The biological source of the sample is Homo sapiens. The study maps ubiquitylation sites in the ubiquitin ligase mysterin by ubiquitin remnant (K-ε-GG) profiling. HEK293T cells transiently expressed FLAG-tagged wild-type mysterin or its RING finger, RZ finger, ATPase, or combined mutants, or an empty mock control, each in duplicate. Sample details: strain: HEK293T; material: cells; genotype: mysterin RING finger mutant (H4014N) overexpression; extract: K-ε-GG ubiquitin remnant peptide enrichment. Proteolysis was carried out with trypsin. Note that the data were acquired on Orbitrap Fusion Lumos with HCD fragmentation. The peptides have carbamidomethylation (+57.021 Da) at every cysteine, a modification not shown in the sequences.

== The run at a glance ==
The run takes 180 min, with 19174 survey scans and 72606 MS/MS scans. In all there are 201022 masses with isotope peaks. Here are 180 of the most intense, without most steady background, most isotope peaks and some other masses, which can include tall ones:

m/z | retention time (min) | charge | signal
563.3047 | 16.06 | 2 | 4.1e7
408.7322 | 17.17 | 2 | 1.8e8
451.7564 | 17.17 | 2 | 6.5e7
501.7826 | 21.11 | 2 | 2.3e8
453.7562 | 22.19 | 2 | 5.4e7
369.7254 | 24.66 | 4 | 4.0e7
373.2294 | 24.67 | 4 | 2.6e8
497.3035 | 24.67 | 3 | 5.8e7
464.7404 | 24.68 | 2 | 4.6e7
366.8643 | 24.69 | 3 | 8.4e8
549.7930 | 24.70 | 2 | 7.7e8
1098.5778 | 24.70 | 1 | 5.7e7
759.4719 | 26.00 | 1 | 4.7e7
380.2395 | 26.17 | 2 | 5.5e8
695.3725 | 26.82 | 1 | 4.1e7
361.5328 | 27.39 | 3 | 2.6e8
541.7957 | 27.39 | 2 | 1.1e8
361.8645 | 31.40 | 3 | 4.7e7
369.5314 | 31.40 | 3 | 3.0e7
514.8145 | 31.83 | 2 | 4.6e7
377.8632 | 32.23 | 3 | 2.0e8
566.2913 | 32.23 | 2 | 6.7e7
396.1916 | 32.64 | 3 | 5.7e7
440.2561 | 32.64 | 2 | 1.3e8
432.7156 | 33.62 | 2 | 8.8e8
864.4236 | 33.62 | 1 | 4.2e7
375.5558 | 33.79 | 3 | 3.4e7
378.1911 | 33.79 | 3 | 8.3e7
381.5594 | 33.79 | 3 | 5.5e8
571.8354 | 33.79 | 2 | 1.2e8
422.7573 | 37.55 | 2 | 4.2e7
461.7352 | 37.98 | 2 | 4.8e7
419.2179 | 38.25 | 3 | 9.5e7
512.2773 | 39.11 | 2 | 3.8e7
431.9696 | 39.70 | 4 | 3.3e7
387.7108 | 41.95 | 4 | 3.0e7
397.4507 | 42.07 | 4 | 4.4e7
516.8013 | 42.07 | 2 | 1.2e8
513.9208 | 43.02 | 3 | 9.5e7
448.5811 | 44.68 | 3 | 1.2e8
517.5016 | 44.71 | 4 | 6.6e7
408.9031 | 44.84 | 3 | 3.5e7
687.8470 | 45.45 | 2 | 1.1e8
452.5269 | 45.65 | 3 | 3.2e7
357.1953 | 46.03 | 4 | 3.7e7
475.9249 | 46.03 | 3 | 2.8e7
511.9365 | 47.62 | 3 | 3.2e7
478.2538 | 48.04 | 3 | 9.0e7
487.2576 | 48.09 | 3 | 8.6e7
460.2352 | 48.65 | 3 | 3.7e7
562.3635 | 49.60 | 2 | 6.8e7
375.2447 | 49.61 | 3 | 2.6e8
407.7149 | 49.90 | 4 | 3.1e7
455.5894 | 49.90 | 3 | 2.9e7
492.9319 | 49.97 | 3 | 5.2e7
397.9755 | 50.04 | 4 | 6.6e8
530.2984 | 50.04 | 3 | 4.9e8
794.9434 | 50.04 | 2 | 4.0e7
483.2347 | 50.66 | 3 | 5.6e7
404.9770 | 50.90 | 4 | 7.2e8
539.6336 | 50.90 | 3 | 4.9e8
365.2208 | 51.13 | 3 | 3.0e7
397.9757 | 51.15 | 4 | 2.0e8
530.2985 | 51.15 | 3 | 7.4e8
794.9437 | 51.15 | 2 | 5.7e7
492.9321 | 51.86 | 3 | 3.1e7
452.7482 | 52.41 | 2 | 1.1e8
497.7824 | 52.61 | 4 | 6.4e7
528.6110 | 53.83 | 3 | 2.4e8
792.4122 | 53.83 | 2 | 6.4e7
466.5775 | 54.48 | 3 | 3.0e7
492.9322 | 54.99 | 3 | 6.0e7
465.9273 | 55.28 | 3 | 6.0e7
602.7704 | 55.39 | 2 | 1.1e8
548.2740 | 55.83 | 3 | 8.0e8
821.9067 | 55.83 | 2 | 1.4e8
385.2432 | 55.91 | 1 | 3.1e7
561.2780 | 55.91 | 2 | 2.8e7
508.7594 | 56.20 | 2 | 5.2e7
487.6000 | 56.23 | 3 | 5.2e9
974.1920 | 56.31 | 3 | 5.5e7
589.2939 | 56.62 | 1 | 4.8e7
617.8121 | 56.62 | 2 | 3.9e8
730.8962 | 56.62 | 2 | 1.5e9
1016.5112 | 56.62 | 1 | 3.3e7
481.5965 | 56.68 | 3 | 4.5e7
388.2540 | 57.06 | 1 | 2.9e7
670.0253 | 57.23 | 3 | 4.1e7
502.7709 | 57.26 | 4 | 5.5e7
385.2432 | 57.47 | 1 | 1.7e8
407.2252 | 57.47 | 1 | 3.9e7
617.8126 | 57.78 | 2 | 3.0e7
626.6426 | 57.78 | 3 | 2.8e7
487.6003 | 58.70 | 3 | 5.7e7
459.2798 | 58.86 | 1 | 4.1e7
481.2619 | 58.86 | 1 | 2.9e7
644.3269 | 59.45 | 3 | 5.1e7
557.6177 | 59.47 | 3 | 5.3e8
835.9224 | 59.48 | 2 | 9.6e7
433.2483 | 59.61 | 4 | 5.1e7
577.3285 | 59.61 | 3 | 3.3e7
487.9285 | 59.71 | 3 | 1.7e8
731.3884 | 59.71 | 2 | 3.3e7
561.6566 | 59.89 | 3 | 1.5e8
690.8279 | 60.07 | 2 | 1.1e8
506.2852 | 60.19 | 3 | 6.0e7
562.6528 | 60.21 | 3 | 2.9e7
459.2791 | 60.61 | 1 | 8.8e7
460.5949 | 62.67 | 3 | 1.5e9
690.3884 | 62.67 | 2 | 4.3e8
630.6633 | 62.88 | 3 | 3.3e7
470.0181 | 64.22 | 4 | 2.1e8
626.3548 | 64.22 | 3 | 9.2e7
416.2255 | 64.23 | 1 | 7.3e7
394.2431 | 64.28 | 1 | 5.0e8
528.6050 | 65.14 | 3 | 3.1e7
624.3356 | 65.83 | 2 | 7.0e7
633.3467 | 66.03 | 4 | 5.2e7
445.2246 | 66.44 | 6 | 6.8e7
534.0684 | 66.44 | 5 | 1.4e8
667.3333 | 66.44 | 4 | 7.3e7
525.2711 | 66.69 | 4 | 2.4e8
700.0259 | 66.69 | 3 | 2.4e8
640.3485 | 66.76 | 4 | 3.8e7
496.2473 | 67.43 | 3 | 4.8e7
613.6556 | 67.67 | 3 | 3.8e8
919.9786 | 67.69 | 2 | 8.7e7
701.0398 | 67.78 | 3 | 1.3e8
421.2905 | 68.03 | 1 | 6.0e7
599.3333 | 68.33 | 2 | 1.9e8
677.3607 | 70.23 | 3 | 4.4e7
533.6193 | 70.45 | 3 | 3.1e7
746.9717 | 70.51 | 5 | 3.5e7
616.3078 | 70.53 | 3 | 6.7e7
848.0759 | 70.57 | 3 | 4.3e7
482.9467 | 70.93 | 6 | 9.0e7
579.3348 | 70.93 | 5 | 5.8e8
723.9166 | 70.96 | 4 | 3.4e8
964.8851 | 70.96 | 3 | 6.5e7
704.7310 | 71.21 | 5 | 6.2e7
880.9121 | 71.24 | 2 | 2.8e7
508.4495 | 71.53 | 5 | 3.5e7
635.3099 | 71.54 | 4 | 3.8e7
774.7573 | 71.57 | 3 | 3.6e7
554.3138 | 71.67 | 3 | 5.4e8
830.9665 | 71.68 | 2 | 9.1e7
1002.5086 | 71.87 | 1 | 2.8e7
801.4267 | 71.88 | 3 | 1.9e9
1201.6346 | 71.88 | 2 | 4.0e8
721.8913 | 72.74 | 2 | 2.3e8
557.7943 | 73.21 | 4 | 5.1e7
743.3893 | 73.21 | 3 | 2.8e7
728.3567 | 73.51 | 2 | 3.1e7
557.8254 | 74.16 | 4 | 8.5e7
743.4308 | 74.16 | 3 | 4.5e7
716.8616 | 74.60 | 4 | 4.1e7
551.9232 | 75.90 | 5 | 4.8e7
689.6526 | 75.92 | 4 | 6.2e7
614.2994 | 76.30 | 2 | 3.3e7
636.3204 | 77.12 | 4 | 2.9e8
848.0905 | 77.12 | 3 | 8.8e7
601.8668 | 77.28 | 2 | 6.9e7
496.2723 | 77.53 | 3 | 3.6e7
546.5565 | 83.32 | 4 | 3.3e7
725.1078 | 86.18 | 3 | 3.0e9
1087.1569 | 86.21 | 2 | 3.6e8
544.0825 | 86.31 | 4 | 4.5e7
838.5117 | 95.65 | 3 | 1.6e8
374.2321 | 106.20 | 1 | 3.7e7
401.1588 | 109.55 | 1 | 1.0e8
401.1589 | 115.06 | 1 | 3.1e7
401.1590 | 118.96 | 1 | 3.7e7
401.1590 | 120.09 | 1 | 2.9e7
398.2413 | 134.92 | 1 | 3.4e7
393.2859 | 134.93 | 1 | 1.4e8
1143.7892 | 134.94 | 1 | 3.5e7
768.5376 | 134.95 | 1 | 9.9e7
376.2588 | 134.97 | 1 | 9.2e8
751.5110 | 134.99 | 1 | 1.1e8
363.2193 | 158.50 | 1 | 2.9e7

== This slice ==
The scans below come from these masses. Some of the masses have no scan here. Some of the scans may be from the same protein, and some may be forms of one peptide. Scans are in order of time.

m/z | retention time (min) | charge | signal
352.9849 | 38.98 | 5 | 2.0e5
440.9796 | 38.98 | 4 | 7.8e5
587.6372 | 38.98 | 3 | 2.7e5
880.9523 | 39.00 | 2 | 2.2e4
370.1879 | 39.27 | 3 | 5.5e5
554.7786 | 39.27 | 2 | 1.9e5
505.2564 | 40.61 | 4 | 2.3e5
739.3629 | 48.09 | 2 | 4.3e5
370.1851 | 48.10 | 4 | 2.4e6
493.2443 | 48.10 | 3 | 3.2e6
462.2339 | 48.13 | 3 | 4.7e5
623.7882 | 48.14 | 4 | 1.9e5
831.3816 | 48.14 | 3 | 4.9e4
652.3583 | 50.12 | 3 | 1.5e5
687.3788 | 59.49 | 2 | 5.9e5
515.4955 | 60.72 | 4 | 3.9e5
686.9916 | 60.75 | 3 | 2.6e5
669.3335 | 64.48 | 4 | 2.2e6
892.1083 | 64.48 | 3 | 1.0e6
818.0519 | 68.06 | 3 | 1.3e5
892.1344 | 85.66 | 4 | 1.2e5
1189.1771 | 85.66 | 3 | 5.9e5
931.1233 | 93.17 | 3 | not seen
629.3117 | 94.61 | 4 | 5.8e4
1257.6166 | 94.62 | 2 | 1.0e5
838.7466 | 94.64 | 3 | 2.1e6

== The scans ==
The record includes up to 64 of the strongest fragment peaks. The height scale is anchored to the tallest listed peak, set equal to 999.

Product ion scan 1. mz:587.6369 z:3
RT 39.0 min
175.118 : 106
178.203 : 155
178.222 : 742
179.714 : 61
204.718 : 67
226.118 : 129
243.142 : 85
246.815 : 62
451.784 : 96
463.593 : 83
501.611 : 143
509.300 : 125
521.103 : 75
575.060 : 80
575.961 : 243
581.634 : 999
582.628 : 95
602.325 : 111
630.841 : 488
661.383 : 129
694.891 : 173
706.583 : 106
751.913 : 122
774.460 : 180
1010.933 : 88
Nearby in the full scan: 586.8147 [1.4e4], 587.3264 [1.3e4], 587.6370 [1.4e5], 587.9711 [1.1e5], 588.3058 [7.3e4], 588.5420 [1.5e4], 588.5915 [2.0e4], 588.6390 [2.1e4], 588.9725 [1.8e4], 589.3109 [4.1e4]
Proposed peptides: {"EENKGGEDKLK(+114.04)MIR": "high, 99%"}
Source protein: 14-3-3 protein epsilon (YWHAE, P62258)
Matched peaks: 175.118 = y1, 661.383 = y4, 774.460 = y5, 451.784 = y6^2, 509.300 = y7^2, 602.325 = y9^2, 630.841 = y10^2, 694.891 = y11^2, 463.593 = y11^3, 751.913 = y12^2, 501.611 = y12^3, 581.634 = p-H2O^3

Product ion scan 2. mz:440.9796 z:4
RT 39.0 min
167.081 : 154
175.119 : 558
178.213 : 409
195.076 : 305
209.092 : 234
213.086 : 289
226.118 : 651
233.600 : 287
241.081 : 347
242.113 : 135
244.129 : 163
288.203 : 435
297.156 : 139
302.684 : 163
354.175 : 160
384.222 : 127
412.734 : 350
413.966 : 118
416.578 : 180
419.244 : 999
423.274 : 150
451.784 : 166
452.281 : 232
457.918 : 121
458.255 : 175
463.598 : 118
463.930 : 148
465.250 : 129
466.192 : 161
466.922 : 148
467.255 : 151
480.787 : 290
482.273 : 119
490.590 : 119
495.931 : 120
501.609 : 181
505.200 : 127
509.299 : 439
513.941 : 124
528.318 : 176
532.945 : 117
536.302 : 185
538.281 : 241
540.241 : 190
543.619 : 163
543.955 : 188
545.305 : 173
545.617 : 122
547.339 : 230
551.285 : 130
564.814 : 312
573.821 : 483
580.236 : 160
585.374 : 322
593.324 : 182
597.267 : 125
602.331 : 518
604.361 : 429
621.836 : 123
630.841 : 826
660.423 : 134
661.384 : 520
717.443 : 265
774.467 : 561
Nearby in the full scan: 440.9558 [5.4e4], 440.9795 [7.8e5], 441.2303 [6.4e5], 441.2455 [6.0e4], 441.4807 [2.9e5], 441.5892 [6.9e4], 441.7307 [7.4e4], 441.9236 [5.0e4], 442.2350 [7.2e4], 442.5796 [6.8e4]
Same neutral mass as scan 1, in a different charge state and at about the same time. Recurring here: that scan's y4, y5, y6^2, y7^2, y9^2, y10^2, y11^3 and y12^3.
Proposed peptides: {"EENKGGEDKLK(+114.04)MIR": "low, 60%", "EENKGGEDK(+114.04)LKMIR": "low, 40%"}
The site of the modification is ambiguous.
Source protein: 14-3-3 protein epsilon (YWHAE, P62258)
Matched peaks (first sequence): 175.119 = y1, 288.203 = y2, 419.244 = y3, 661.384 = y4, 774.467 = y5, 451.784 = y6^2, 509.299 = y7^2, 573.821 = y8^2, 602.331 = y9^2, 630.841 = y10^2, 463.598 = y11^3, 501.609 = y12^3, 564.814 = y8-H2O^2, 593.324 = y9-H2O^2, 621.836 = y10-H2O^2, 241.081 = b2-H2O, 242.113 = b4-H2O^2, 540.241 = b5-H2O, 597.267 = b6-H2O, 244.129 = int(DK), 463.930 = y11^3+i

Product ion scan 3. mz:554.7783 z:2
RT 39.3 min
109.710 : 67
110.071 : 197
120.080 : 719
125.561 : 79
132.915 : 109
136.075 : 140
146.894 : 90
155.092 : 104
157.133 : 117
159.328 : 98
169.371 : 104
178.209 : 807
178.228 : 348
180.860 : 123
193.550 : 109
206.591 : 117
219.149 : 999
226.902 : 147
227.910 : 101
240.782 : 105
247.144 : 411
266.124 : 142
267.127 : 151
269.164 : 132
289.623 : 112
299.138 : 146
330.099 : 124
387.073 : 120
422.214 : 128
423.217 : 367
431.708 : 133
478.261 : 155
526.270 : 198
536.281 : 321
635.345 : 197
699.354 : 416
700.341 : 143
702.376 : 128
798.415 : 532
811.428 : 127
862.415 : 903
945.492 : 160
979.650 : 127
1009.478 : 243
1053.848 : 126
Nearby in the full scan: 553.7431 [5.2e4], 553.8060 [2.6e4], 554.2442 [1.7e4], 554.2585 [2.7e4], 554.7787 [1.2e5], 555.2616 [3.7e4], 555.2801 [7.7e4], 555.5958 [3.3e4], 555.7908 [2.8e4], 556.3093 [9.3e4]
Proposed peptides: {"VFYYKM(+15.99)K(+114.04)": "fairly high, 85%", "VFYYK(+114.04)M(+15.99)K": "very low, 10%"}
The site of the modification is ambiguous.
Source protein: 14-3-3 protein epsilon (YWHAE, P62258)
Matched peaks (first sequence): 536.281 = y3, 699.354 = y4, 862.415 = y5, 431.708 = y5^2, 1009.478 = y6, 247.144 = b2, 635.345 = y4-CH4SO, 798.415 = y5-CH4SO, 219.149 = a2, 120.080 = immonium F, 136.075 = immonium Y

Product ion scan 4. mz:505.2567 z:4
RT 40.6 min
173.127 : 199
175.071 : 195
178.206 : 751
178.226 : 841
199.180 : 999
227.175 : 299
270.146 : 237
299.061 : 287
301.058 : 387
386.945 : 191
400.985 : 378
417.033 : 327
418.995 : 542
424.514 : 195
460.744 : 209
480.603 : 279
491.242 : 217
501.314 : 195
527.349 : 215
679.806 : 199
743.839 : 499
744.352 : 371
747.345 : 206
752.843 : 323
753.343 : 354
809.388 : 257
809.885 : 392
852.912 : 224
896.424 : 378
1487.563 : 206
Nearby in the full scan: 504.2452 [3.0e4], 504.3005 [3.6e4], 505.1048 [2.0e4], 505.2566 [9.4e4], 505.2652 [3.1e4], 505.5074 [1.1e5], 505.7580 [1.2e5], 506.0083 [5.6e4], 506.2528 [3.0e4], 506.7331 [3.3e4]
Proposed peptides: {"IISSIEQK(+114.04)EENKGGEDK": "low, 40%", "IISSIEQKEENK(+114.04)GGEDK": "very low, 30%", "IISSIEQKEENKGGEDK(+114.04)": "very low, 15%"}
The site of the modification is ambiguous.
Source protein: 14-3-3 protein epsilon (YWHAE, P62258)
Matched peaks (first sequence): 752.843 = y12^2, 809.388 = y13^2, 852.912 = y14^2, 896.424 = y15^2, 227.175 = b2, 679.806 = y11-NH3^2, 743.839 = y12-H2O^2, 199.180 = a2, 753.343 = y12^2+i, 809.885 = y13^2+i

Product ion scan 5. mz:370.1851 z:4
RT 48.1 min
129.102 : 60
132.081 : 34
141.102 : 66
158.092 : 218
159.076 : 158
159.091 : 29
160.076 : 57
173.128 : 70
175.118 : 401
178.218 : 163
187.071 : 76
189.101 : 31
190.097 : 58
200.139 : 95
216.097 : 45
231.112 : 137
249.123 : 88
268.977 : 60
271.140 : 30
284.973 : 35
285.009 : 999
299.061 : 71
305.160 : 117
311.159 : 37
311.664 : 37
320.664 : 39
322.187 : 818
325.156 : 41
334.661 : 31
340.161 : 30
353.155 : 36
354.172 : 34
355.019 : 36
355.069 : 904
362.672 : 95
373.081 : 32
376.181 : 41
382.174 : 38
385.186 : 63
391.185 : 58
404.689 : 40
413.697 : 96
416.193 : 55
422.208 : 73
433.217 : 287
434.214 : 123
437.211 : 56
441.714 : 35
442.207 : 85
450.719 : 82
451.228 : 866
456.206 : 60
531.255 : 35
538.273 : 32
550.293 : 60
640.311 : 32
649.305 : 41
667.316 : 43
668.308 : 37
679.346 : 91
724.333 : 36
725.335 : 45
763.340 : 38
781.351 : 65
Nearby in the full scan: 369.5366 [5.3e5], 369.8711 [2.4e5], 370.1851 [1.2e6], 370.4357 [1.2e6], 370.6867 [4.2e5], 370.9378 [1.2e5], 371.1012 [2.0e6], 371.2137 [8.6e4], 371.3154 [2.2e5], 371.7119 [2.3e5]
Proposed peptides: {"DAK(+114.04)HTNFVEFR": "high, 99%"}
Source protein: AP-2 complex subunit sigma (AP2S1, P53680)
Matched peaks: 175.118 = y1, 322.187 = y2, 451.228 = y3, 550.293 = y4, 187.071 = b2, 667.316 = b5, 781.351 = b6, 391.185 = b6^2, 158.092 = y1-NH3, 305.160 = y2-NH3, 433.217 = y3-H2O, 679.346 = y5-H2O, 649.305 = b5-H2O, 325.156 = b5-H2O^2, 763.340 = b6-H2O, 382.174 = b6-H2O^2, 456.206 = b7-NH3^2, 159.076 = a2, 216.097 = int(TN), 353.155 = int(HTN)

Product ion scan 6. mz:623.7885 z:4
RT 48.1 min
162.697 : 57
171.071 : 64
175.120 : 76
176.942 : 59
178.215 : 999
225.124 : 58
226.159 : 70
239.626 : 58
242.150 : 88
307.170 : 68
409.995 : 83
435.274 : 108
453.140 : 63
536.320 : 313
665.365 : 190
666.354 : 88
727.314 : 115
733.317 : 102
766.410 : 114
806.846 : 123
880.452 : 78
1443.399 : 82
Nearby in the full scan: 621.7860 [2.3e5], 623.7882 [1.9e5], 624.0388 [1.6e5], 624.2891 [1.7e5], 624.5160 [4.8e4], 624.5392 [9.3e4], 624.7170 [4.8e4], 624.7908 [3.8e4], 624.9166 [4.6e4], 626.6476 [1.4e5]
Proposed peptides: {"LQCK(+114.04)GHGECPTTENTETFIR": "fairly high, 90%"}
Source protein: mRNA-capping enzyme (RNGTT, O60942)
Matched peaks: 175.120 = y1, 435.274 = y3, 536.320 = y4, 665.365 = y5, 766.410 = y6, 880.452 = y7, 242.150 = b2, 806.846 = b13^2, 225.124 = b2-NH3, 733.317 = b12-H2O^2

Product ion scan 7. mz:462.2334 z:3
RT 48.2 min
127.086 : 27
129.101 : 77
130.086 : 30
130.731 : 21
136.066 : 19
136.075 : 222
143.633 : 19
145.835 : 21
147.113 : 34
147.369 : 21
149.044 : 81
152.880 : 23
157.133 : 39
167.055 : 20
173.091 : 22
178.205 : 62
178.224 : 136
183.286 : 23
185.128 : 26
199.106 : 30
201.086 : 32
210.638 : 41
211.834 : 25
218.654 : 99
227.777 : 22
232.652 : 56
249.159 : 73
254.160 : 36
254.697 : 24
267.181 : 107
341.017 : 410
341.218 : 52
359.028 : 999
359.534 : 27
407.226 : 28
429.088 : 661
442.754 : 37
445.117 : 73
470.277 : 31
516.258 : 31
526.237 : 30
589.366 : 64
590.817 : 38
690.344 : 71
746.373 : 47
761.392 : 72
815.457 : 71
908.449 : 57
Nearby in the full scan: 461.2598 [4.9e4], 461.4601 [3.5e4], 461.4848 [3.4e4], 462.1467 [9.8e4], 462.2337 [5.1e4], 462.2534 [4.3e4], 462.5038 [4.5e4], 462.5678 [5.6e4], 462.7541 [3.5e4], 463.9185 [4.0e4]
Proposed peptides: {"YLAEFATGNDRK": "fairly high, 90%"}
Source protein: 14-3-3 protein epsilon (YWHAE, P62258)
Matched peaks: 147.113 = y1, 690.344 = y6, 761.392 = y7, 908.449 = y8, 129.101 = y1-H2O, 130.086 = y1-NH3, 249.159 = a2, 136.075 = immonium Y

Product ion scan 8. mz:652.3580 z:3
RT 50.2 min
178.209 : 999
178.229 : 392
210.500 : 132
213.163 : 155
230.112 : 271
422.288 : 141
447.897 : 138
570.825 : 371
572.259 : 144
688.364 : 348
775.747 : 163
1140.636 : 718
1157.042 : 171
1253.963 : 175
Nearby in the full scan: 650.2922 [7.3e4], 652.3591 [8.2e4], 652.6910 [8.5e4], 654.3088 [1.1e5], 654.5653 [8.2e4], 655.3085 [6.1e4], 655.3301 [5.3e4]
Proposed peptides: {"GVTQVTTQPK(+114.04)LGEVQQK": "low, 60%"}
Source protein: mRNA-capping enzyme (RNGTT, O60942), if the peptide is right
Matched peaks: 688.364 = y6, 1140.636 = y9, 570.825 = y9^2

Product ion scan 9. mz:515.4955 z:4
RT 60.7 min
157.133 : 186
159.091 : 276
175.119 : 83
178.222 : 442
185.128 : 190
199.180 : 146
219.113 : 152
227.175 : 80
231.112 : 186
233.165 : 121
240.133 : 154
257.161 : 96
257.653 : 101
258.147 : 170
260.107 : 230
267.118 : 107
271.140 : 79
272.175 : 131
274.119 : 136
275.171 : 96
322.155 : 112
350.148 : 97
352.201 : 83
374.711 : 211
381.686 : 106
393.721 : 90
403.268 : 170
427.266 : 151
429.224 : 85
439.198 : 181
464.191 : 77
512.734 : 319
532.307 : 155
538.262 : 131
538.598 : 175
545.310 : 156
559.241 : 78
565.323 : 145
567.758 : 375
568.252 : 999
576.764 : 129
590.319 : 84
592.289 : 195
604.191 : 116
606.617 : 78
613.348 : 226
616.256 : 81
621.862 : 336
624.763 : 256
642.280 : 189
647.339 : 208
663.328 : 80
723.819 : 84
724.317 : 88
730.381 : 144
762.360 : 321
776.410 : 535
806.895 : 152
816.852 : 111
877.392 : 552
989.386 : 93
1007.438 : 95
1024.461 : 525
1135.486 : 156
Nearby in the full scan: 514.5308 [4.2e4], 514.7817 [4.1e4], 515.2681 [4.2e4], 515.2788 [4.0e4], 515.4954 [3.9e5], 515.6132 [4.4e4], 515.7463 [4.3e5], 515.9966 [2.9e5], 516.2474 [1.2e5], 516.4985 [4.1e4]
Proposed peptides: {"LAK(+114.04)WYMQFDDDEKQK": "high, 99%"}
Source protein: AP-2 complex subunit sigma (AP2S1, P53680)
Matched peaks: 275.171 = y2, 403.268 = y3, 532.307 = y4, 647.339 = y5, 762.360 = y6, 381.686 = y6^2, 877.392 = y7, 439.198 = y7^2, 1024.461 = y8, 512.734 = y8^2, 576.764 = y9^2, 642.280 = y10^2, 723.819 = y11^2, 816.852 = y12^2, 185.128 = b2, 427.266 = b3, 613.348 = b4, 776.410 = b5, 257.161 = y2-H2O, 258.147 = y2-NH3, 257.653 = y4-H2O^2, 1007.438 = y8-NH3, 1135.486 = y9-NH3, 567.758 = y9-H2O^2, 568.252 = y9-NH3^2, 157.133 = a2, 260.107 = int(MQ), 322.155 = int(WY-CO), 350.148 = int(WY), 429.224 = int(K(+114.04)W), 592.289 = int(K(+114.04)WY), 663.328 = int(AK(+114.04)WY), 159.091 = immonium W, 724.317 = y11^2+i

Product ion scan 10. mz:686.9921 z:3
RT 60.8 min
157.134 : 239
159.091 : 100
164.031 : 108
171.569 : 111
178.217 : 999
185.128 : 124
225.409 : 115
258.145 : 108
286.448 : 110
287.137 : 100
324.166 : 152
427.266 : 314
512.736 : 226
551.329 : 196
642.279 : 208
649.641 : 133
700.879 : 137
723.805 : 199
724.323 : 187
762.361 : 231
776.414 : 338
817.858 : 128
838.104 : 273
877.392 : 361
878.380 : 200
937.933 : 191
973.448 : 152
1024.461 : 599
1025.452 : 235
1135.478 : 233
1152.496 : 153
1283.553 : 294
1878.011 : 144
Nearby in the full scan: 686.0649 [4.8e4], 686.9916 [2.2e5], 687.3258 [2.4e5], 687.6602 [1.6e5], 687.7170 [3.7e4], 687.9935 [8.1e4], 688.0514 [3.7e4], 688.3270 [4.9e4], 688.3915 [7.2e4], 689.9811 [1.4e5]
Same neutral mass as scan 9, in a different charge state and at about the same time. Shared peaks include scan 9's b3, b5, y6, y7, y8, y8^2, y10^2 and y11^2.
Proposed peptides: {"LAK(+114.04)WYMQFDDDEKQK": "high, 99%"}
Source protein: AP-2 complex subunit sigma (AP2S1, P53680)
Matched peaks: 324.166 = y5^2, 762.361 = y6, 877.392 = y7, 1024.461 = y8, 512.736 = y8^2, 1152.496 = y9, 1283.553 = y10, 642.279 = y10^2, 723.805 = y11^2, 937.933 = y13^2, 973.448 = y14^2, 185.128 = b2, 427.266 = b3, 776.414 = b5, 258.145 = y2-NH3, 1135.478 = y9-NH3, 157.134 = a2, 159.091 = immonium W

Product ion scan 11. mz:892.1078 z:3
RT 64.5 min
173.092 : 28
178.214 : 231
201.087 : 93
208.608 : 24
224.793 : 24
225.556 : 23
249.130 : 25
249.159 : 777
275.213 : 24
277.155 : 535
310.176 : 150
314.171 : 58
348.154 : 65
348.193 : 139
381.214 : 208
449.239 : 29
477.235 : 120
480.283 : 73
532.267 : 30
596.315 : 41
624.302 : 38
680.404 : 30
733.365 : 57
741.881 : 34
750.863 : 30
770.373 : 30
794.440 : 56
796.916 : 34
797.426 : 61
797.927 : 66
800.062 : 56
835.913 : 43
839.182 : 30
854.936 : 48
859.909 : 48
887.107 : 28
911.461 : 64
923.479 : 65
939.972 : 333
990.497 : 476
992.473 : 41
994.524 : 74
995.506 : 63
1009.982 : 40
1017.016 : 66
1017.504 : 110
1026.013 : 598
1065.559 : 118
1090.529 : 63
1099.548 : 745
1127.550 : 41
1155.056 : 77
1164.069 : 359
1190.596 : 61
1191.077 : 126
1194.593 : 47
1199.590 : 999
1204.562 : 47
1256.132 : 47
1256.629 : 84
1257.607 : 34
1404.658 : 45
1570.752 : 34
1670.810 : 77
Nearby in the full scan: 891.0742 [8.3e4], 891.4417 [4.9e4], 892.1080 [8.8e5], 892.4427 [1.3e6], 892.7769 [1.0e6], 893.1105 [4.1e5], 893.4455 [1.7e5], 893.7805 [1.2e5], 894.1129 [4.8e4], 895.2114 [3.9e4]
Proposed peptides: {"YLAEFATGNDRK(+114.04)EAAENSLVAYK": "high, 99%"}
Source protein: 14-3-3 protein epsilon (YWHAE, P62258)
Matched peaks: 310.176 = y2, 381.214 = y3, 480.283 = y4, 680.404 = y6, 794.440 = y7, 923.479 = y8, 994.524 = y9, 1065.559 = y10, 1194.593 = y11, 911.461 = y15^2, 939.972 = y16^2, 990.497 = y17^2, 1026.013 = y18^2, 1099.548 = y19^2, 1164.069 = y20^2, 1199.590 = y21^2, 800.062 = y21^3, 1256.132 = y22^2, 277.155 = b2, 348.193 = b3, 477.235 = b4, 624.302 = b5, 1017.016 = y18-H2O^2, 1017.504 = y18-NH3^2, 1155.056 = y20-H2O^2, 1191.077 = y21-NH3^2, 249.159 = a2, 449.239 = a4, 173.092 = int(AT), 201.087 = int(AE), 314.171 = int(LAE), 348.154 = int(AEF), 1256.629 = y22^2+i

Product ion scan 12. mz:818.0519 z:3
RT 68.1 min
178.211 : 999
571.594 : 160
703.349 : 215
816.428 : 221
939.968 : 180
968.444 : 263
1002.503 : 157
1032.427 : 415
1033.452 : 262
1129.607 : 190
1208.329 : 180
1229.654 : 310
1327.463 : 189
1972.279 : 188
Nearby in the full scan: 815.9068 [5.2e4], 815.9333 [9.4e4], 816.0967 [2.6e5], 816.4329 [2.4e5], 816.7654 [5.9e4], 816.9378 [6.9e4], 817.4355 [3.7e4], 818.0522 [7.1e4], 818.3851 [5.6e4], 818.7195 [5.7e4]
Proposed peptides: {"(+42.01)-M(+15.99)DDREDLVYQAK(+114.04)LAEQAER": "low, 60%"}
Source protein: 14-3-3 protein epsilon (YWHAE, P62258), if the peptide is right
Matched peaks: 703.349 = y6, 816.428 = y7, 1129.607 = y9, 1032.427 = b8

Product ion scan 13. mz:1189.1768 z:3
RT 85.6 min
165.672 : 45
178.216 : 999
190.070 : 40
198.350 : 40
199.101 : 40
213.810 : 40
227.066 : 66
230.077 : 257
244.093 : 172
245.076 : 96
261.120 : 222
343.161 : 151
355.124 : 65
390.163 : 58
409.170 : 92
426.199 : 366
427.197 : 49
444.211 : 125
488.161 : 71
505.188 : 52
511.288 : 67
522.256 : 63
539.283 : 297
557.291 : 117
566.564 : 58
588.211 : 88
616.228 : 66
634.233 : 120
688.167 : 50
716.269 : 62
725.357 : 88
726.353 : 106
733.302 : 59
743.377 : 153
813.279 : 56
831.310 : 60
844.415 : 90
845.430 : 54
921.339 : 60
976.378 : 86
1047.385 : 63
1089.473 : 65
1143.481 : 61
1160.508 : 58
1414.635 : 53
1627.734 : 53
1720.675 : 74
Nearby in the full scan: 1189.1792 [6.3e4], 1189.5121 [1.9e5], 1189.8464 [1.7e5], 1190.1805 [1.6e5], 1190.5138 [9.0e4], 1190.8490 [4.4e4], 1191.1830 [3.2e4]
Proposed peptides: {"DNLTLWTSDMQGDGEEQNK(+114.04)EALQDVEDENQ": "fairly high, 90%"}
Source protein: 14-3-3 protein epsilon (YWHAE, P62258)
Matched peaks: 261.120 = y2, 390.163 = y3, 505.188 = y4, 634.233 = y5, 733.302 = y6, 976.378 = y8, 1089.473 = y9, 1160.508 = y10, 230.077 = b2, 343.161 = b3, 444.211 = b4, 557.291 = b5, 743.377 = b6, 844.415 = b7, 244.093 = y2-NH3, 488.161 = y4-NH3, 616.228 = y5-H2O, 716.269 = y6-NH3, 831.310 = y7-NH3, 1143.481 = y10-NH3, 1627.734 = y13-H2O, 426.199 = b4-H2O, 539.283 = b5-H2O, 725.357 = b6-H2O, 726.353 = b6-NH3, 227.066 = int(ED-H2O), 245.076 = int(ED)

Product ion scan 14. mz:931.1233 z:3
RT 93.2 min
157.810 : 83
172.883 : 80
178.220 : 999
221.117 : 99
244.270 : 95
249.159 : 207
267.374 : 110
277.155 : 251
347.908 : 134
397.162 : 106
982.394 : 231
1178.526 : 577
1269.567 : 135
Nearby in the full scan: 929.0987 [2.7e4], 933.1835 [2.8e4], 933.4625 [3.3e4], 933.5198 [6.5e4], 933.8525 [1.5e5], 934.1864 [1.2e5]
Proposed peptides: {"YLIYDIIK(+114.04)FNSQPVGDCDFNVR as its M+1 isotope": "low, 60%"}
Source protein: mRNA-capping enzyme (RNGTT, O60942), if the peptide is right
Matched peaks: 982.394 = y8, 1178.526 = y10, 277.155 = b2, 397.162 = y6-NH3^2, 249.159 = a2

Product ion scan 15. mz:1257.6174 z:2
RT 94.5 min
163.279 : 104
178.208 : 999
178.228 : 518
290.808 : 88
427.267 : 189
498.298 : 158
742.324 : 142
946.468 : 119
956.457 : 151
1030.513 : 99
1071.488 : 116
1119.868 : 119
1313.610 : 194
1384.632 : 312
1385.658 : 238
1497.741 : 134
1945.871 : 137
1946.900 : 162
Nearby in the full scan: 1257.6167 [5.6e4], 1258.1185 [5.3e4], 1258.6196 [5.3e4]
Proposed peptides: {"LAK(+114.04)AAFDDAIAELDTLSEESYK": "fairly high, 90%"}
Source protein: 14-3-3 protein epsilon (YWHAE, P62258)
Matched peaks: 742.324 = y6, 956.457 = y8, 1071.488 = y9, 1313.610 = y11, 1384.632 = y12, 1497.741 = y13, 1945.871 = y17, 427.267 = b3, 498.298 = b4, 946.468 = b8

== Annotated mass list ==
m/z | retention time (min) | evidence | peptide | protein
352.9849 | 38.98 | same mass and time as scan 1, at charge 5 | EENKGGEDKLK(+114.04)MIR | YWHAE
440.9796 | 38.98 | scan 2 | EENKGGEDKLK(+114.04)MIR (site uncertain) | YWHAE
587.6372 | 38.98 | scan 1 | EENKGGEDKLK(+114.04)MIR | YWHAE
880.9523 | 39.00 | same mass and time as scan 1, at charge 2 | EENKGGEDKLK(+114.04)MIR | YWHAE
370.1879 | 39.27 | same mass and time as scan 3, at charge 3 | VFYYKM(+15.99)K(+114.04) (site uncertain) | YWHAE
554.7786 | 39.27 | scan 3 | VFYYKM(+15.99)K(+114.04) (site uncertain) | YWHAE
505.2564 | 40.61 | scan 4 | IISSIEQK(+114.04)EENKGGEDK (site uncertain) | YWHAE
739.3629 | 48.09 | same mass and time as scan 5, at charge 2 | DAK(+114.04)HTNFVEFR | AP2S1
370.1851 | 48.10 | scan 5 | DAK(+114.04)HTNFVEFR | AP2S1
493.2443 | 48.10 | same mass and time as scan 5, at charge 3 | DAK(+114.04)HTNFVEFR | AP2S1
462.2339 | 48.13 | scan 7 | YLAEFATGNDRK | YWHAE
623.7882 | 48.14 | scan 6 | LQCK(+114.04)GHGECPTTENTETFIR | RNGTT
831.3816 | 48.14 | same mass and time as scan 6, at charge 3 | LQCK(+114.04)GHGECPTTENTETFIR | RNGTT
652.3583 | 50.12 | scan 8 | GVTQVTTQPK(+114.04)LGEVQQK (uncertain) | RNGTT, if the peptide is right
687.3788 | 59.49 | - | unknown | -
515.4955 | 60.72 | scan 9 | LAK(+114.04)WYMQFDDDEKQK | AP2S1
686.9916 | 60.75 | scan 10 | LAK(+114.04)WYMQFDDDEKQK | AP2S1
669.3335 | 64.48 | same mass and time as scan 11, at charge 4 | YLAEFATGNDRK(+114.04)EAAENSLVAYK | YWHAE
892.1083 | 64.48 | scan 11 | YLAEFATGNDRK(+114.04)EAAENSLVAYK | YWHAE
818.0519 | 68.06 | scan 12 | (+42.01)-M(+15.99)DDREDLVYQAK(+114.04)LAEQAER (uncertain) | YWHAE, if the peptide is right
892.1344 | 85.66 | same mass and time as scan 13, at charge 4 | DNLTLWTSDMQGDGEEQNK(+114.04)EALQDVEDENQ | YWHAE
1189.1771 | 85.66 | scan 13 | DNLTLWTSDMQGDGEEQNK(+114.04)EALQDVEDENQ | YWHAE
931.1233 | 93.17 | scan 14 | YLIYDIIK(+114.04)FNSQPVGDCDFNVR as its M+1 isotope (uncertain) | RNGTT, if the peptide is right
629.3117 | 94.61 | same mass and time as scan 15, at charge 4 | LAK(+114.04)AAFDDAIAELDTLSEESYK | YWHAE
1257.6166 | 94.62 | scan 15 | LAK(+114.04)AAFDDAIAELDTLSEESYK | YWHAE
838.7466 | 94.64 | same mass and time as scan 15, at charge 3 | LAK(+114.04)AAFDDAIAELDTLSEESYK | YWHAE

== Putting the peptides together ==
- Scans 1, 2, 3, 4, 7, 11, 13 and 15: 7 peptides of 14-3-3 protein epsilon (YWHAE, P62258). These scans cover residues 62-83, 119-125, 131-153, 194-215 and 226-255 of its 255 residues. Scan 12 may belong here too.
- Scans 5, 9 and 10: 2 peptides of AP-2 complex subunit sigma (AP2S1, P53680). These scans cover residues 16-30 and 43-53 of its 142 residues.